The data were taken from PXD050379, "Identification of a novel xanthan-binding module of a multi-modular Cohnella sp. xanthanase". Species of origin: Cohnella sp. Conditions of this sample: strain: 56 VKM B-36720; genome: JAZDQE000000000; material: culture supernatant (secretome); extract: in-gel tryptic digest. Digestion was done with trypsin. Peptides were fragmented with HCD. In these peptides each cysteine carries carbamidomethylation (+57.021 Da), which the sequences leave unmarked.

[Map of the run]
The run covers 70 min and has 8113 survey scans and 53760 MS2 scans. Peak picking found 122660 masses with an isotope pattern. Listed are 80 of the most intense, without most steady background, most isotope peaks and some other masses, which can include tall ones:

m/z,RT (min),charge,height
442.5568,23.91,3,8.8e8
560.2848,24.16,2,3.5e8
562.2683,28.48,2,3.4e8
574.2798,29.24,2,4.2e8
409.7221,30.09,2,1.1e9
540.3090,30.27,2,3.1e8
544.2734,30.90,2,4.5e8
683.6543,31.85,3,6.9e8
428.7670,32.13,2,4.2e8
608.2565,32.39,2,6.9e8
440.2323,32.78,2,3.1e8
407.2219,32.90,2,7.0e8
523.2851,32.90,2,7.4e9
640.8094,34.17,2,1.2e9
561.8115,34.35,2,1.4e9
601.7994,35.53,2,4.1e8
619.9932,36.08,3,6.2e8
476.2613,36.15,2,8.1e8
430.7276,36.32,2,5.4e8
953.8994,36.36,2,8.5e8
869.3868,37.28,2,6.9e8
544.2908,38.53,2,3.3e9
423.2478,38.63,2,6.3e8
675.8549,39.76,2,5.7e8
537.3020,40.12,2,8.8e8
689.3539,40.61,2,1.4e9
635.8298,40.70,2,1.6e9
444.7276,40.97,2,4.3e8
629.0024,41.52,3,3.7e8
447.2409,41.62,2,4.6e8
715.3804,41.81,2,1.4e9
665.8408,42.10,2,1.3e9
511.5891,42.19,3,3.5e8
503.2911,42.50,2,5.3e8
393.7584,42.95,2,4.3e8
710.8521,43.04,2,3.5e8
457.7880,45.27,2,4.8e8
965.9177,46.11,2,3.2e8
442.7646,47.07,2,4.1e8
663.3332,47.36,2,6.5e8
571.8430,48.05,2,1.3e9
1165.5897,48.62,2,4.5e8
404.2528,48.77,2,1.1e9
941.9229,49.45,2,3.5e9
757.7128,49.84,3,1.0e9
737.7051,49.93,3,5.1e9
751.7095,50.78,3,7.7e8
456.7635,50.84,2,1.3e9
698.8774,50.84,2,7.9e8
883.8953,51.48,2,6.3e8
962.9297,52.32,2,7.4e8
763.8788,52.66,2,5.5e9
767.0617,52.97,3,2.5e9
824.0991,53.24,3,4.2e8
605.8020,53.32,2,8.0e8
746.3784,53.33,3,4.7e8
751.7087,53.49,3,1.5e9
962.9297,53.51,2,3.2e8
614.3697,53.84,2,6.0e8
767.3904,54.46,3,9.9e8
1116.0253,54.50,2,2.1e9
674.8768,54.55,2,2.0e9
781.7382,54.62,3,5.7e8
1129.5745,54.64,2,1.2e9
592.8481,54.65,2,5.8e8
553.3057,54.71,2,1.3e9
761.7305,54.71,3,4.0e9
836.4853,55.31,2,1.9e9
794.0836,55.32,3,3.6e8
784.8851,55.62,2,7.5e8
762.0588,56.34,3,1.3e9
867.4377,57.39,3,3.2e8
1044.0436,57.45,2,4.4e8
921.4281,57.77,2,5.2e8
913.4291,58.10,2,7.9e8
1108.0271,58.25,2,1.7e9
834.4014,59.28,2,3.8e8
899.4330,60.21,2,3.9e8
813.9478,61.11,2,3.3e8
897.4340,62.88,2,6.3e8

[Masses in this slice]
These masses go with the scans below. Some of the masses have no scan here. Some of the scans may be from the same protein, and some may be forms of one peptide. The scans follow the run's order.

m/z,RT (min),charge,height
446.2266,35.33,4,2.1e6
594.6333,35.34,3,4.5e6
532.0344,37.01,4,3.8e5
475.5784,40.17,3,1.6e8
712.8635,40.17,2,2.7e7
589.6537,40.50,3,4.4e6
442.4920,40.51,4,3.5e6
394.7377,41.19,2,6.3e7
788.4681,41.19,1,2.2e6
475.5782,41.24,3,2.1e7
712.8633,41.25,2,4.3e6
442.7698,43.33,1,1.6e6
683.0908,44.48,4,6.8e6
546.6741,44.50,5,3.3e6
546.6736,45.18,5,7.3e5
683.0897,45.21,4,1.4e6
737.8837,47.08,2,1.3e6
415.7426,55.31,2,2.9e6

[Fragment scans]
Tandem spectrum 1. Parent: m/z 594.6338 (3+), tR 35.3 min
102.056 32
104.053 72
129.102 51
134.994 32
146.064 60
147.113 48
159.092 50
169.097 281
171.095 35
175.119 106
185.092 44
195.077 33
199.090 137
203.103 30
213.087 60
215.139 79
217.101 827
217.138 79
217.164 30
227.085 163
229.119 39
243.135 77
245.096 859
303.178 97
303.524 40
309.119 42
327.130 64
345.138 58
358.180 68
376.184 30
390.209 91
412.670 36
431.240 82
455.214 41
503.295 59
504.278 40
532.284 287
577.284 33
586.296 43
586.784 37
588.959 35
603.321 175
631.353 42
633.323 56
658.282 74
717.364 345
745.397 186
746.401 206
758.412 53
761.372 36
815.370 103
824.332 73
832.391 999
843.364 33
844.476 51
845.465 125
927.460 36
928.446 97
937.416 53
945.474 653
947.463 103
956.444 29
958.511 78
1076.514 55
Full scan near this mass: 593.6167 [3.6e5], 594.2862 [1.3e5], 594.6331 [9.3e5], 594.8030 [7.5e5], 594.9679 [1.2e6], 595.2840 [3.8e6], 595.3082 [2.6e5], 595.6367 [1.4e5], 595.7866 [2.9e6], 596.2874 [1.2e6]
Peak identities:
147.113: y1
376.184: y3
504.278: y4
633.323: y5
746.401: y6
845.465: y7
824.332: b6
412.670: b6(2+)
937.416: b7
129.102: y1-18
588.959: precursor-17(3+)
102.056: imm. E
159.092: imm. W
Hits:
#1 WDHEQQLVLEKNDK [fairly confident]

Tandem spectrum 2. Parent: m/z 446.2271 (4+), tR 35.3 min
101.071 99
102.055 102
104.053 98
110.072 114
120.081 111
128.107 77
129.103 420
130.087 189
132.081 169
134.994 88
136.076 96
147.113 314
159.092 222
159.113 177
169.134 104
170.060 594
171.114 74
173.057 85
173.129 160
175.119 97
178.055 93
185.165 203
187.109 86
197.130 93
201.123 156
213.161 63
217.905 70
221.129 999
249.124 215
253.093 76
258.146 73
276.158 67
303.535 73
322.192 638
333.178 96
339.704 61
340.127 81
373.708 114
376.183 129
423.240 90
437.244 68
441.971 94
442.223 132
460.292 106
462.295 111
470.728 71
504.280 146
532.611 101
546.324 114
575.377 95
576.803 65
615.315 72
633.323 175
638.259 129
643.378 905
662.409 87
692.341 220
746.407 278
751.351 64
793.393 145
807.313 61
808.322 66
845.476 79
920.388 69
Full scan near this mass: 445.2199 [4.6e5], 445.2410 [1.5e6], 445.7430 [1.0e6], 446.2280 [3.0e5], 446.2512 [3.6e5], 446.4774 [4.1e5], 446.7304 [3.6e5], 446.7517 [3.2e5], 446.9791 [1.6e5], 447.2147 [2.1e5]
The same neutral mass as scan 1, in a different charge state and at about the same time. The peaks in common include that scan's y1, y3, y4, y5, y6 and y7.
Peak identities:
147.113: y1
376.183: y3
504.280: y4
633.323: y5
746.407: y6
373.708: y6(2+)
845.476: y7
423.240: y7(2+)
532.611: y13(3+)
129.103: y1-18
130.087: y1-17
615.315: y5-18
340.127: b5-17(2+)
807.313: b6-17
920.388: b7-17
441.971: precursor-17(4+)
101.071: imm. Q
102.055: imm. E
110.072: imm. H
159.092: imm. W
442.223: precursor-17(4+)+i
Hits:
#1 WDHEQQLVLEKNDK [confident]

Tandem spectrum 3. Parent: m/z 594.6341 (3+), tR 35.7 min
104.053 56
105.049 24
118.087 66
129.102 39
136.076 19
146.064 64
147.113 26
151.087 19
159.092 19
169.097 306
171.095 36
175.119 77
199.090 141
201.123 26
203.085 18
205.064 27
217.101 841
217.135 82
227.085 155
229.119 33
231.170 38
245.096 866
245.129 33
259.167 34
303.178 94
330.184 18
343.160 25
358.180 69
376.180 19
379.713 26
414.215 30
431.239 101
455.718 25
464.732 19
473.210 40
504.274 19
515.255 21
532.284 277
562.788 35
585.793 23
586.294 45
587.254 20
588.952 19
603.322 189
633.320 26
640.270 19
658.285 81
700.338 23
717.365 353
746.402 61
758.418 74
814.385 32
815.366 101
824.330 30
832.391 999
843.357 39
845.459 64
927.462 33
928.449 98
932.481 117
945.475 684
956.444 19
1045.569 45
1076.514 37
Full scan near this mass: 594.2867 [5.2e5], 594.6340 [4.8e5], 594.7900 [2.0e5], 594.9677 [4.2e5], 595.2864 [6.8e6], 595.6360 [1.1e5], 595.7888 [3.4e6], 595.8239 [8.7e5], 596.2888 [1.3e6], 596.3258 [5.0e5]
The same precursor as scan 1 and at about the same time. Recurring here: that scan's b6, y1, y3, y4, y5, y6 and y7.
Peak identities:
147.113: y1
376.180: y3
504.274: y4
633.320: y5
746.402: y6
845.459: y7
824.330: b6
129.102: y1-18
588.952: precursor-17(3+)
159.092: imm. W
Hits:
#1 WDHEQQLVLEKNDK [fairly confident]

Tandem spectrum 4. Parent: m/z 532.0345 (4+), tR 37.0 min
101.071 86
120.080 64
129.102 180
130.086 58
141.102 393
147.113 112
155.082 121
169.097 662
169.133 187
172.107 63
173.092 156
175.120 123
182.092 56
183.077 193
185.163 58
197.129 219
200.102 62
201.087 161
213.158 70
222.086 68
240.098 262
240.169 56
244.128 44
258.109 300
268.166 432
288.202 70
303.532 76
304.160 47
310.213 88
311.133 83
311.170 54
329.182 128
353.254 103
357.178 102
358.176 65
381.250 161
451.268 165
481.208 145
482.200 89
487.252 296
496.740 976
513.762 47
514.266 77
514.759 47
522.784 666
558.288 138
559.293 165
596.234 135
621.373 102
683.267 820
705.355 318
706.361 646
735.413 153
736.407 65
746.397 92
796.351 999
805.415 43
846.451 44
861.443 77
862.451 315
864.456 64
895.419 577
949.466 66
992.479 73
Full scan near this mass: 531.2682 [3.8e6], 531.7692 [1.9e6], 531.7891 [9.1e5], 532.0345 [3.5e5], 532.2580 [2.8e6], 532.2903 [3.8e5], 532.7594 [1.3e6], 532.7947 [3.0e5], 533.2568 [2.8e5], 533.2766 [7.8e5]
Peak identities:
147.113: y1
746.397: y6
129.102: y1-18
130.086: y1-17
244.128: y2-18
358.176: y3-18
487.252: y4-17
197.129: b2-18
101.071: imm. Q
Hits:
#1 LTKWDHEQQLVLEKNDK picked at isotope +1 [tentative]

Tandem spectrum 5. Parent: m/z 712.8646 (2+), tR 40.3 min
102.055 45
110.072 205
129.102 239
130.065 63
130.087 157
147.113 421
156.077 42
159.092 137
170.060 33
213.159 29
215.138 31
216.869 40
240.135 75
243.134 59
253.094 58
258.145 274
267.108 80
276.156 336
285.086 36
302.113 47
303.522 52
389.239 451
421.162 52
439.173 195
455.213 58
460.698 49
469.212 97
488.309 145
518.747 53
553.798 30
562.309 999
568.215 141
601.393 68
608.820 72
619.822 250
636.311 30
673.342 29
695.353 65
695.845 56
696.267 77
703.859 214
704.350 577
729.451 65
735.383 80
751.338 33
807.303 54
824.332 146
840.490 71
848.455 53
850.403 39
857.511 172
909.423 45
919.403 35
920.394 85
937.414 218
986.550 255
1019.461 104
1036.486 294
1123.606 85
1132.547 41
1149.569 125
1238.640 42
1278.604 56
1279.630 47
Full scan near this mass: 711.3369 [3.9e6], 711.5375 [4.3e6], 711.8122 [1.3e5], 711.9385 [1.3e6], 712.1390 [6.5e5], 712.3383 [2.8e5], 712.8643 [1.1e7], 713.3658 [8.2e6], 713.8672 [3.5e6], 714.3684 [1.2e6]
Relative to scan 2, the neutral mass is about 357.16 Da lighter. The peaks in common include scan 2's y1. Moved by the same mass: scan 2's y5 to 276.156 (y2 here), y6 to 389.239 (y3 here), y7 to 488.309 (y4 here).
Peak identities:
147.113: y1
276.156: y2
389.239: y3
488.309: y4
601.393: y5
729.451: y6
857.511: y7
986.550: y8
1123.606: y9
562.309: y9(2+)
1238.640: y10
619.822: y10(2+)
302.113: b2
439.173: b3
568.215: b4
696.267: b5
824.332: b6
937.414: b7
469.212: b7(2+)
1036.486: b8
518.747: b8(2+)
1149.569: b9
1278.604: b10
129.102: y1-18
130.087: y1-17
258.145: y2-18
840.490: y7-17
553.798: y9-17(2+)
421.162: b3-18
807.303: b6-17
919.403: b7-18
920.394: b7-17
460.698: b7-17(2+)
1019.461: b8-17
1132.547: b9-17
909.423: a7
703.859: precursor-18(2+)
704.350: precursor-17(2+)
213.159: int(LV)
215.138: int(LE-28)
243.134: int(LE)
253.094: int(DH)
267.108: int(HE)
102.055: imm. E
110.072: imm. H
159.092: imm. W
Hits:
#1 WDHEQQLVLEK [confident]

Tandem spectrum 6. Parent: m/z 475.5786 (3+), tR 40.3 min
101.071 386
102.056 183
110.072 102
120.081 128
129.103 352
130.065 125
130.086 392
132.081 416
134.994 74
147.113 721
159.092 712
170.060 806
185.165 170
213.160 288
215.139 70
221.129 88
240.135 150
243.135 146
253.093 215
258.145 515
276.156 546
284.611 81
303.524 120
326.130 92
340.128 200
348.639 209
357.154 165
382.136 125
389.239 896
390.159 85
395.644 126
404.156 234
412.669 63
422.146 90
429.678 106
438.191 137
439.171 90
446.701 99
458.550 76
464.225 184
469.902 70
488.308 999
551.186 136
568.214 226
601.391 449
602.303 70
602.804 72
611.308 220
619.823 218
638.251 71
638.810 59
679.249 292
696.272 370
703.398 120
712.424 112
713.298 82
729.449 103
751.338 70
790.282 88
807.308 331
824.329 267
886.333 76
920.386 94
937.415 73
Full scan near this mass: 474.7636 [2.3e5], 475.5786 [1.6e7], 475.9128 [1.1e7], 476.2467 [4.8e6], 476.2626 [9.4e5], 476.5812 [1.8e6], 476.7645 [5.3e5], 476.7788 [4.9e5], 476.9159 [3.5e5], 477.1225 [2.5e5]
Same neutral mass as scan 5, in a different charge state and at about the same time. Shared peaks include scan 5's b7, y1, y2, y3, y4, y5, y6 and y10(2+).
Peak identities:
147.113: y1
276.156: y2
389.239: y3
488.308: y4
601.391: y5
729.449: y6
619.823: y10(2+)
439.171: b3
568.214: b4
284.611: b4(2+)
696.272: b5
348.639: b5(2+)
824.329: b6
412.669: b6(2+)
937.415: b7
129.103: y1-18
130.086: y1-17
258.145: y2-18
712.424: y6-17
611.308: y10-17(2+)
679.249: b5-17
340.128: b5-17(2+)
807.308: b6-17
404.156: b6-17(2+)
920.386: b7-17
469.902: precursor-17(3+)
185.165: int(LV-28)
213.160: int(LV)
215.139: int(LE-28)
243.135: int(LE)
253.093: int(DH)
382.136: int(DHE)
101.071: imm. Q
102.056: imm. E
110.072: imm. H
159.092: imm. W
Hits:
#1 WDHEQQLVLEK [confident]

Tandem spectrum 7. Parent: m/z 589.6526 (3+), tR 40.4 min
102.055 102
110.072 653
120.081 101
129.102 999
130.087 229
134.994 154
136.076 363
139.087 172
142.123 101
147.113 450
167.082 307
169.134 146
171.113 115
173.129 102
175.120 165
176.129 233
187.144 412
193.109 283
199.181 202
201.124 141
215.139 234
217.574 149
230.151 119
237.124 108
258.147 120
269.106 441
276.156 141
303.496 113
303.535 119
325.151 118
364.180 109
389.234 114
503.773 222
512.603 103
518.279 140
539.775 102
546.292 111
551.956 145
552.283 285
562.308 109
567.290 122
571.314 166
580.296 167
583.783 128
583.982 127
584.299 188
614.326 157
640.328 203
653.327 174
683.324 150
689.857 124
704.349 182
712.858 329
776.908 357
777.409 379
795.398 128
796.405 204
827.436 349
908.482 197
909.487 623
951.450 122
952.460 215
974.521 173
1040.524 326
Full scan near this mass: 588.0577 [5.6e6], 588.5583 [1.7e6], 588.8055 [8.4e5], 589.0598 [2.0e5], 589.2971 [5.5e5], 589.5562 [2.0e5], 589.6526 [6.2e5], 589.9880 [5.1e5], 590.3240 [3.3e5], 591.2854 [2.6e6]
Compared with scan 5, the neutral mass is about 342.22 Da heavier. Shared peaks include scan 5's y1, y2, y3 and y9(2+). Shifted by that mass, divided by the ion's charge: that scan's b7(2+) to 640.328 (b10(2+) here), b8(2+) to 689.857 (b11(2+) here).
Peak identities:
147.113: y1
276.156: y2
389.234: y3
562.308: y9(2+)
712.858: y11(2+)
776.908: y12(2+)
518.279: y12(3+)
827.436: y13(2+)
551.956: y13(3+)
215.139: b2
583.783: b9(2+)
640.328: b10(2+)
689.857: b11(2+)
129.102: y1-18
130.087: y1-17
258.147: y2-18
704.349: y11-17(2+)
187.144: a2
583.982: precursor-17(3+)
102.055: imm. E
110.072: imm. H
777.409: y12(2+)+i
Hits:
#1 LTKWDHEQQLVLEK [confident]

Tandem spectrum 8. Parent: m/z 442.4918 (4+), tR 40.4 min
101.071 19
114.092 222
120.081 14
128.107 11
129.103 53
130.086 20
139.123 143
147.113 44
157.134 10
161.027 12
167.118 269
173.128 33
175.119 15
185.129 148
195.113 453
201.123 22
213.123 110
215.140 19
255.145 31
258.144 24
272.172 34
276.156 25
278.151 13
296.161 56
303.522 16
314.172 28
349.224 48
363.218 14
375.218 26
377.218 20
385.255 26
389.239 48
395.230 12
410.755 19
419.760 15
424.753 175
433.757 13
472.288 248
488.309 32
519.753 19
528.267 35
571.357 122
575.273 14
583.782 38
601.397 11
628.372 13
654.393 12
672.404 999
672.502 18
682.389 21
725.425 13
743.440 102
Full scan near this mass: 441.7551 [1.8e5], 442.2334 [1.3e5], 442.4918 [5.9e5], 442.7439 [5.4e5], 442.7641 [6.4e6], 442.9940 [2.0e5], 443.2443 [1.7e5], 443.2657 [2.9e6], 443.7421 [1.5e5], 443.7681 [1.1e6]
The same neutral mass as scan 7, in a different charge state and at about the same time. Shared peaks include scan 7's b2, b9(2+), y1, y2 and y3.
Peak identities:
147.113: y1
276.156: y2
389.239: y3
488.309: y4
601.397: y5
215.140: b2
519.753: b8(2+)
583.782: b9(2+)
129.103: y1-18
130.086: y1-17
258.144: y2-18
575.273: b9-17(2+)
101.071: imm. Q
Hits:
#1 LTKWDHEQQLVLEK [fairly confident]

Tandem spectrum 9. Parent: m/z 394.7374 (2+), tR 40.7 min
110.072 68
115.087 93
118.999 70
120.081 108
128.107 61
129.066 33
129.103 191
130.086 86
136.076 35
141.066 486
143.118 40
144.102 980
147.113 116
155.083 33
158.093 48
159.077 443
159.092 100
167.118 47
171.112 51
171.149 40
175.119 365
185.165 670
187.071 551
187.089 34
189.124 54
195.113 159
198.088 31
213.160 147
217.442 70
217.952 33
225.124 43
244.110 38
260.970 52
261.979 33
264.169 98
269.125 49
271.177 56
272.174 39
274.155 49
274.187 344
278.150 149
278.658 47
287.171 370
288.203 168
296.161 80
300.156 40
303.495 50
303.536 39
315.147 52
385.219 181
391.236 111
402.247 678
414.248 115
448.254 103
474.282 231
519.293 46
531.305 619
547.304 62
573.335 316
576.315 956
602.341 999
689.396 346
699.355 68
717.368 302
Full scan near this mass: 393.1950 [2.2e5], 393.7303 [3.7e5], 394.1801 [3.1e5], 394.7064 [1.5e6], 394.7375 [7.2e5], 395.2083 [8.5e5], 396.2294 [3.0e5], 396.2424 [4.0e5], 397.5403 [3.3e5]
Peak identities:
147.113: y1
391.236: y3
448.254: y4
519.293: y5
576.315: y6
689.396: y7
213.160: b2
129.103: y1-18
130.086: y1-17
185.165: a2
120.081: imm. F
Hits:
#1 VLGAGPFK [confident]

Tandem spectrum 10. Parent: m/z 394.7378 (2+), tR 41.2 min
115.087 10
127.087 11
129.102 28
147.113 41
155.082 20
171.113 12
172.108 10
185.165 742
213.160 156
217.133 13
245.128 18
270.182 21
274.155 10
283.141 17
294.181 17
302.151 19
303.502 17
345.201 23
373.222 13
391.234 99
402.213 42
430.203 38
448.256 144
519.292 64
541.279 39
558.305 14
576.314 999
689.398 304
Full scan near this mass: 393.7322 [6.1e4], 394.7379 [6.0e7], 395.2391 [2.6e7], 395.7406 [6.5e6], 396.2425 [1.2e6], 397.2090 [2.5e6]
The same precursor as scan 9 and at about the same time. Recurring here: scan 9's b2, y1, y3, y4, y5, y6 and y7.
Peak identities:
147.113: y1
294.181: y2
391.234: y3
448.256: y4
519.292: y5
576.314: y6
689.398: y7
345.201: y7(2+)
213.160: b2
270.182: b3
129.102: y1-18
373.222: y3-18
185.165: a2
127.087: int(GP-28)
155.082: int(GP)
171.113: int(LG)
217.133: int(PF-28)
245.128: int(PF)
283.141: int(GAGP)
302.151: int(GPF)
Hits:
#1 VLGAGPFK [confident]

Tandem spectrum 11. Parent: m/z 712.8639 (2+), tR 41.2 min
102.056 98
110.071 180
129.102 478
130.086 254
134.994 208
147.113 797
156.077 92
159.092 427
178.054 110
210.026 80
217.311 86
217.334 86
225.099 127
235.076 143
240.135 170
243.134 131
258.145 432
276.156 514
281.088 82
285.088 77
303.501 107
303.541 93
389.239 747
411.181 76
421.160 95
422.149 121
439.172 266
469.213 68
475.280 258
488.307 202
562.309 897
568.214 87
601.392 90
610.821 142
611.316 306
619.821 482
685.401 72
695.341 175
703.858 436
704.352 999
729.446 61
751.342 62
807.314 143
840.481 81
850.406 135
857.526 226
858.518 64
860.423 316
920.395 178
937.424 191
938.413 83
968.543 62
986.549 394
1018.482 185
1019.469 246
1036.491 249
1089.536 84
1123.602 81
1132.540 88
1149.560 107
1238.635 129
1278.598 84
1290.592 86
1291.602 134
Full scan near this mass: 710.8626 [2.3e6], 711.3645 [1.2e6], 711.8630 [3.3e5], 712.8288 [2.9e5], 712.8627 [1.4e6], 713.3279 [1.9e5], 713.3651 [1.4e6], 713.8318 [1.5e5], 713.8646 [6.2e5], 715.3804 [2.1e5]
The same neutral mass as scan 6, in a different charge state. Recurring here: scan 6's b7, y1, y2, y3, y4, y5, y6 and y10(2+).
Peak identities:
147.113: y1
276.156: y2
389.239: y3
488.307: y4
601.392: y5
729.446: y6
986.549: y8
1123.602: y9
562.309: y9(2+)
1238.635: y10
619.821: y10(2+)
439.172: b3
568.214: b4
937.424: b7
469.213: b7(2+)
1036.491: b8
1149.560: b9
1278.598: b10
129.102: y1-18
130.086: y1-17
258.145: y2-18
840.481: y7-17
968.543: y8-18
610.821: y10-18(2+)
611.316: y10-17(2+)
421.160: b3-18
807.314: b6-17
920.395: b7-17
1018.482: b8-18
1019.469: b8-17
1132.540: b9-17
411.181: a3
703.858: precursor-18(2+)
704.352: precursor-17(2+)
243.134: int(LE)
102.056: imm. E
110.071: imm. H
159.092: imm. W
Hits:
#1 WDHEQQLVLEK [confident]

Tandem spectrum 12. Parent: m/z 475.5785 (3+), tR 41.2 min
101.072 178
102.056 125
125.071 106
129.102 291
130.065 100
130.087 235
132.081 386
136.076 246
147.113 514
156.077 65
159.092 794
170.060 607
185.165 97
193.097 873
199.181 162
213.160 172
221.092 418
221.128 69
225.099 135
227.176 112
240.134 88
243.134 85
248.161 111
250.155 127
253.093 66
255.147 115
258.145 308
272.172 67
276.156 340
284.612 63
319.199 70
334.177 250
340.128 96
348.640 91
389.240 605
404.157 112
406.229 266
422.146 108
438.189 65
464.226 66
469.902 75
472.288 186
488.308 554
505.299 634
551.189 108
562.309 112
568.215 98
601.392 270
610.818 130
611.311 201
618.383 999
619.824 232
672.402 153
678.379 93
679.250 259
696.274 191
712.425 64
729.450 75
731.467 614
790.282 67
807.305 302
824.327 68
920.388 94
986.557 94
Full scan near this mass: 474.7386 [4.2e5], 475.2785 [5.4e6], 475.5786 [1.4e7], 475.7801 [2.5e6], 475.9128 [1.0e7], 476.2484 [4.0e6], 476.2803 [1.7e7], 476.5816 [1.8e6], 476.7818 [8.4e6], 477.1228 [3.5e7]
Same precursor as scan 6. Recurring here: that scan's b6, y1, y2, y3, y4, y5, y6 and y10(2+).
Peak identities:
147.113: y1
276.156: y2
389.240: y3
488.308: y4
601.392: y5
729.450: y6
986.557: y8
562.309: y9(2+)
619.824: y10(2+)
568.215: b4
284.612: b4(2+)
696.274: b5
348.640: b5(2+)
824.327: b6
129.102: y1-18
130.087: y1-17
258.145: y2-18
712.425: y6-17
610.818: y10-18(2+)
611.311: y10-17(2+)
679.250: b5-17
340.128: b5-17(2+)
807.305: b6-17
404.157: b6-17(2+)
920.388: b7-17
469.902: precursor-17(3+)
185.165: int(LV-28)
213.160: int(LV)
225.099: int(DH-28)
243.134: int(LE)
253.093: int(DH)
101.072: imm. Q
102.056: imm. E
159.092: imm. W
Hits:
#1 WDHEQQLVLEK [confident]

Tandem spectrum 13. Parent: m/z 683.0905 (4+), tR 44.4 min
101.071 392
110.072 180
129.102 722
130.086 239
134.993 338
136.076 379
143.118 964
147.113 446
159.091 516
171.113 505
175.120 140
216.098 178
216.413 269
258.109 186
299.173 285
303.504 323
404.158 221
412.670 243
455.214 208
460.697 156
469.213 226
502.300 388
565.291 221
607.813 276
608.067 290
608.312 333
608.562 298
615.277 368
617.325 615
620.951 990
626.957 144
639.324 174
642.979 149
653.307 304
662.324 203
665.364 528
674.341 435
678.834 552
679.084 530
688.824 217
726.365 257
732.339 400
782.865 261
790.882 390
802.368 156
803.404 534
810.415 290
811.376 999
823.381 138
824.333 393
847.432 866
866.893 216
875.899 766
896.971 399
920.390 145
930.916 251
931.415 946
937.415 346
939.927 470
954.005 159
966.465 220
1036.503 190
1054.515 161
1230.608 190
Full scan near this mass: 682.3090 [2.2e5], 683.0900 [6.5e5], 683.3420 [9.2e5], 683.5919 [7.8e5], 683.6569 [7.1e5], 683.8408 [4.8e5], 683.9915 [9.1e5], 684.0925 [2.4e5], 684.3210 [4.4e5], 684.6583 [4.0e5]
Relative to scan 1, this peptide measures about 947.45 Da heavier. Shared peaks include scan 1's b6, b6(2+), b7 and y1.
Peak identities:
147.113: y1
502.300: y5
617.325: y6
803.404: y7
966.465: y8
662.324: y11(2+)
726.365: y12(2+)
790.882: y13(2+)
847.432: y14(2+)
565.291: y14(3+)
896.971: y15(2+)
607.813: y20(4+)
824.333: b6
412.670: b6(2+)
937.415: b7
469.213: b7(2+)
642.979: b15(3+)
129.102: y1-18
130.086: y1-17
653.307: y11-18(2+)
404.158: b6-17(2+)
920.390: b7-17
460.697: b7-17(2+)
678.834: precursor-17(4+)
258.109: int(DAA)
101.071: imm. Q
110.072: imm. H
136.076: imm. Y
159.091: imm. W
608.067: y20(4+)+i
679.084: precursor-17(4+)+i
Hits:
#1 WDHEQQLVLEKNDKYWDAANVK [confident]

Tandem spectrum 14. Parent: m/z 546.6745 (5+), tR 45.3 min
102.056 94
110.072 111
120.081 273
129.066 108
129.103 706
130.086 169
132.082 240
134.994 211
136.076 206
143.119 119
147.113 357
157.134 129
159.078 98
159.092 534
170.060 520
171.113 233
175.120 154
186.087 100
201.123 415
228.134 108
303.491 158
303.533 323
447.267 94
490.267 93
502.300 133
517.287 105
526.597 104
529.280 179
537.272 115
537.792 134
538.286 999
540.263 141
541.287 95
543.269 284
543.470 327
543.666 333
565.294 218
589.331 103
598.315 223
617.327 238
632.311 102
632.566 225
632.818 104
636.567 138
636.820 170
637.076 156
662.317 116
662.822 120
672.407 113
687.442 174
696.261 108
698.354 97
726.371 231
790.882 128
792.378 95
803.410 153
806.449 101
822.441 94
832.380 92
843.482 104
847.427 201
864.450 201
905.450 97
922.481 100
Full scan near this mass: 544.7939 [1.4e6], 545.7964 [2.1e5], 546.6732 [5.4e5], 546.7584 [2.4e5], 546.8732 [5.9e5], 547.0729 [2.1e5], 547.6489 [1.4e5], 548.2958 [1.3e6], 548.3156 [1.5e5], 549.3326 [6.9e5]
The same neutral mass as scan 13, in a different charge state. Shared peaks include that scan's y5, y6, y7, y11(2+), y12(2+), y13(2+), y14(2+) and y14(3+).
Peak identities:
147.113: y1
502.300: y5
617.327: y6
803.410: y7
662.317: y11(2+)
726.371: y12(2+)
790.882: y13(2+)
847.427: y14(2+)
565.294: y14(3+)
598.315: y15(3+)
696.261: b5
129.103: y1-18
130.086: y1-17
543.269: precursor-17(5+)
102.056: imm. E
110.072: imm. H
136.076: imm. Y
159.092: imm. W
543.470: precursor-17(5+)+i
543.666: precursor-17(5+)+2i
662.822: y11(2+)+i
Hits:
#1 WDHEQQLVLEKNDKYWDAANVK [fairly confident]

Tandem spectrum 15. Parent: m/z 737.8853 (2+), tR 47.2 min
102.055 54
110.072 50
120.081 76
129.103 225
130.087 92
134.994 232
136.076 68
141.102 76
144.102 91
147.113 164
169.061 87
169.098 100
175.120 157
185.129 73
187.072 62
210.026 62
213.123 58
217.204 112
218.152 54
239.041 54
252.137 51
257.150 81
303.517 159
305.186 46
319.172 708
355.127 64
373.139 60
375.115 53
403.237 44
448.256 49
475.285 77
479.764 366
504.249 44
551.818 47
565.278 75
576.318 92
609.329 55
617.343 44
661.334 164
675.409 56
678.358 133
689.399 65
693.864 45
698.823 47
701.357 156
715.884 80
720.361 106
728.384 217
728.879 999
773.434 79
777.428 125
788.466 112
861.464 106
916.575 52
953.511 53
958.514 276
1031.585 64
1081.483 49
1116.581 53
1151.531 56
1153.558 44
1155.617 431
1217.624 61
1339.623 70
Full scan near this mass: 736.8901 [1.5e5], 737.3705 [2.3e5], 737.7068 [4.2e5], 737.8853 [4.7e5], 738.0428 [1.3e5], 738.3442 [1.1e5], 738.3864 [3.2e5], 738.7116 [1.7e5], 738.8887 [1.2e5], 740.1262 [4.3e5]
Against scan 10, the neutral mass is about 686.30 Da heavier. Shared peaks include scan 10's y1, y4, y6 and y7.
Peak identities:
147.113: y1
448.256: y4
576.318: y6
689.399: y7
788.466: y8
916.575: y9
1031.585: y10
551.818: y11(2+)
609.329: y12(2+)
187.072: b2
373.139: b4
129.103: y1-18
130.087: y1-17
169.061: b2-18
355.127: b4-18
102.055: a1
728.879: precursor-18(2+)
120.081: imm. F
Hits:
#1 (ac)-SGADADKVLGAGPFK [leaning]

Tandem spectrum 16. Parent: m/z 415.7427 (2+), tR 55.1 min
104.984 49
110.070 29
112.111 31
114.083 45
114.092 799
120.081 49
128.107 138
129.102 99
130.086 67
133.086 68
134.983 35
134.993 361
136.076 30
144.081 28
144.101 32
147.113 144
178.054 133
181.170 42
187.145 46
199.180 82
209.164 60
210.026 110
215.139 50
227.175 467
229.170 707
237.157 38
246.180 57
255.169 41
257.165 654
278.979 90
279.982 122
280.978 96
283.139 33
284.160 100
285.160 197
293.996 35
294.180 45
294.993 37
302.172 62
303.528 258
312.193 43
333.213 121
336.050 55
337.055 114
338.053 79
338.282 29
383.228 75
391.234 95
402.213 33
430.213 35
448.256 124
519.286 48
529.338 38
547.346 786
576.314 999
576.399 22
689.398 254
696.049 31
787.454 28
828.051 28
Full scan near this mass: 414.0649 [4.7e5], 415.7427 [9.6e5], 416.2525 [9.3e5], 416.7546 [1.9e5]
Against scan 10, the neutral mass is about 42.01 Da heavier. Recurring here: scan 10's y1, y2, y3, y4, y5, y6 and y7. Moved by the same mass: scan 10's b2 to 255.169, b3 to 312.193.
Peak identities:
147.113: y1
294.180: y2
391.234: y3
448.256: y4
519.286: y5
576.314: y6
689.398: y7
255.169: b2
312.193: b3
383.228: b4
129.102: y1-18
130.086: y1-17
237.157: b2-18
114.092: a1
227.175: a2
283.139: int(GAGP)
120.081: imm. F
Hits:
#1 (ac)-VLGAGPFK [fairly confident]

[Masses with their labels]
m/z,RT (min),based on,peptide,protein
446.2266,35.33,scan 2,WDHEQQLVLEKNDK,Peptide ABC transporter substrate-binding protein (A0ABT6TL90)
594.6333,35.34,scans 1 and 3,WDHEQQLVLEKNDK,Peptide ABC transporter substrate-binding protein (A0ABT6TL90)
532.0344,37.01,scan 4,LTKWDHEQQLVLEKNDK picked at isotope +1 (only a guess),"Peptide ABC transporter substrate-binding protein (A0ABT6TL90), if the peptide is right"
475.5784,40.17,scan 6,WDHEQQLVLEK,Peptide ABC transporter substrate-binding protein (A0ABT6TL90)
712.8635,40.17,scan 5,WDHEQQLVLEK,Peptide ABC transporter substrate-binding protein (A0ABT6TL90)
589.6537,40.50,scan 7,LTKWDHEQQLVLEK,Peptide ABC transporter substrate-binding protein (A0ABT6TL90)
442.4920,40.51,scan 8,LTKWDHEQQLVLEK,Peptide ABC transporter substrate-binding protein (A0ABT6TL90)
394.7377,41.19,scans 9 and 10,VLGAGPFK,Peptide ABC transporter substrate-binding protein (A0ABT6TL90)
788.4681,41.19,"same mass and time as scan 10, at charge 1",VLGAGPFK,Peptide ABC transporter substrate-binding protein (A0ABT6TL90)
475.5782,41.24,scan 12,WDHEQQLVLEK,Peptide ABC transporter substrate-binding protein (A0ABT6TL90)
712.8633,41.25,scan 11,WDHEQQLVLEK,Peptide ABC transporter substrate-binding protein (A0ABT6TL90)
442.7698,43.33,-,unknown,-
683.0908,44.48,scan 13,WDHEQQLVLEKNDKYWDAANVK,Peptide ABC transporter substrate-binding protein (A0ABT6TL90)
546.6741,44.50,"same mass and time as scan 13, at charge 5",WDHEQQLVLEKNDKYWDAANVK,Peptide ABC transporter substrate-binding protein (A0ABT6TL90)
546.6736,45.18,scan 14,WDHEQQLVLEKNDKYWDAANVK,Peptide ABC transporter substrate-binding protein (A0ABT6TL90)
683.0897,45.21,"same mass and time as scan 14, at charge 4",WDHEQQLVLEKNDKYWDAANVK,Peptide ABC transporter substrate-binding protein (A0ABT6TL90)
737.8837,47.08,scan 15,(ac)-SGADADKVLGAGPFK (uncertain),"Peptide ABC transporter substrate-binding protein (A0ABT6TL90), if the peptide is right"
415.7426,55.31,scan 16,(ac)-VLGAGPFK,Peptide ABC transporter substrate-binding protein (A0ABT6TL90)

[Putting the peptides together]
- Scans 1, 2, 3, 5, 6, 7, 8, 9, 10, 11, 12, 13, 14 and 16: 5 peptides of Peptide ABC transporter substrate-binding protein (KB449_21935, A0ABT6TL90, Cohnella hashimotonis). These scans cover residues 234-266 of its 565 residues. Scans 4 and 15 may belong here too.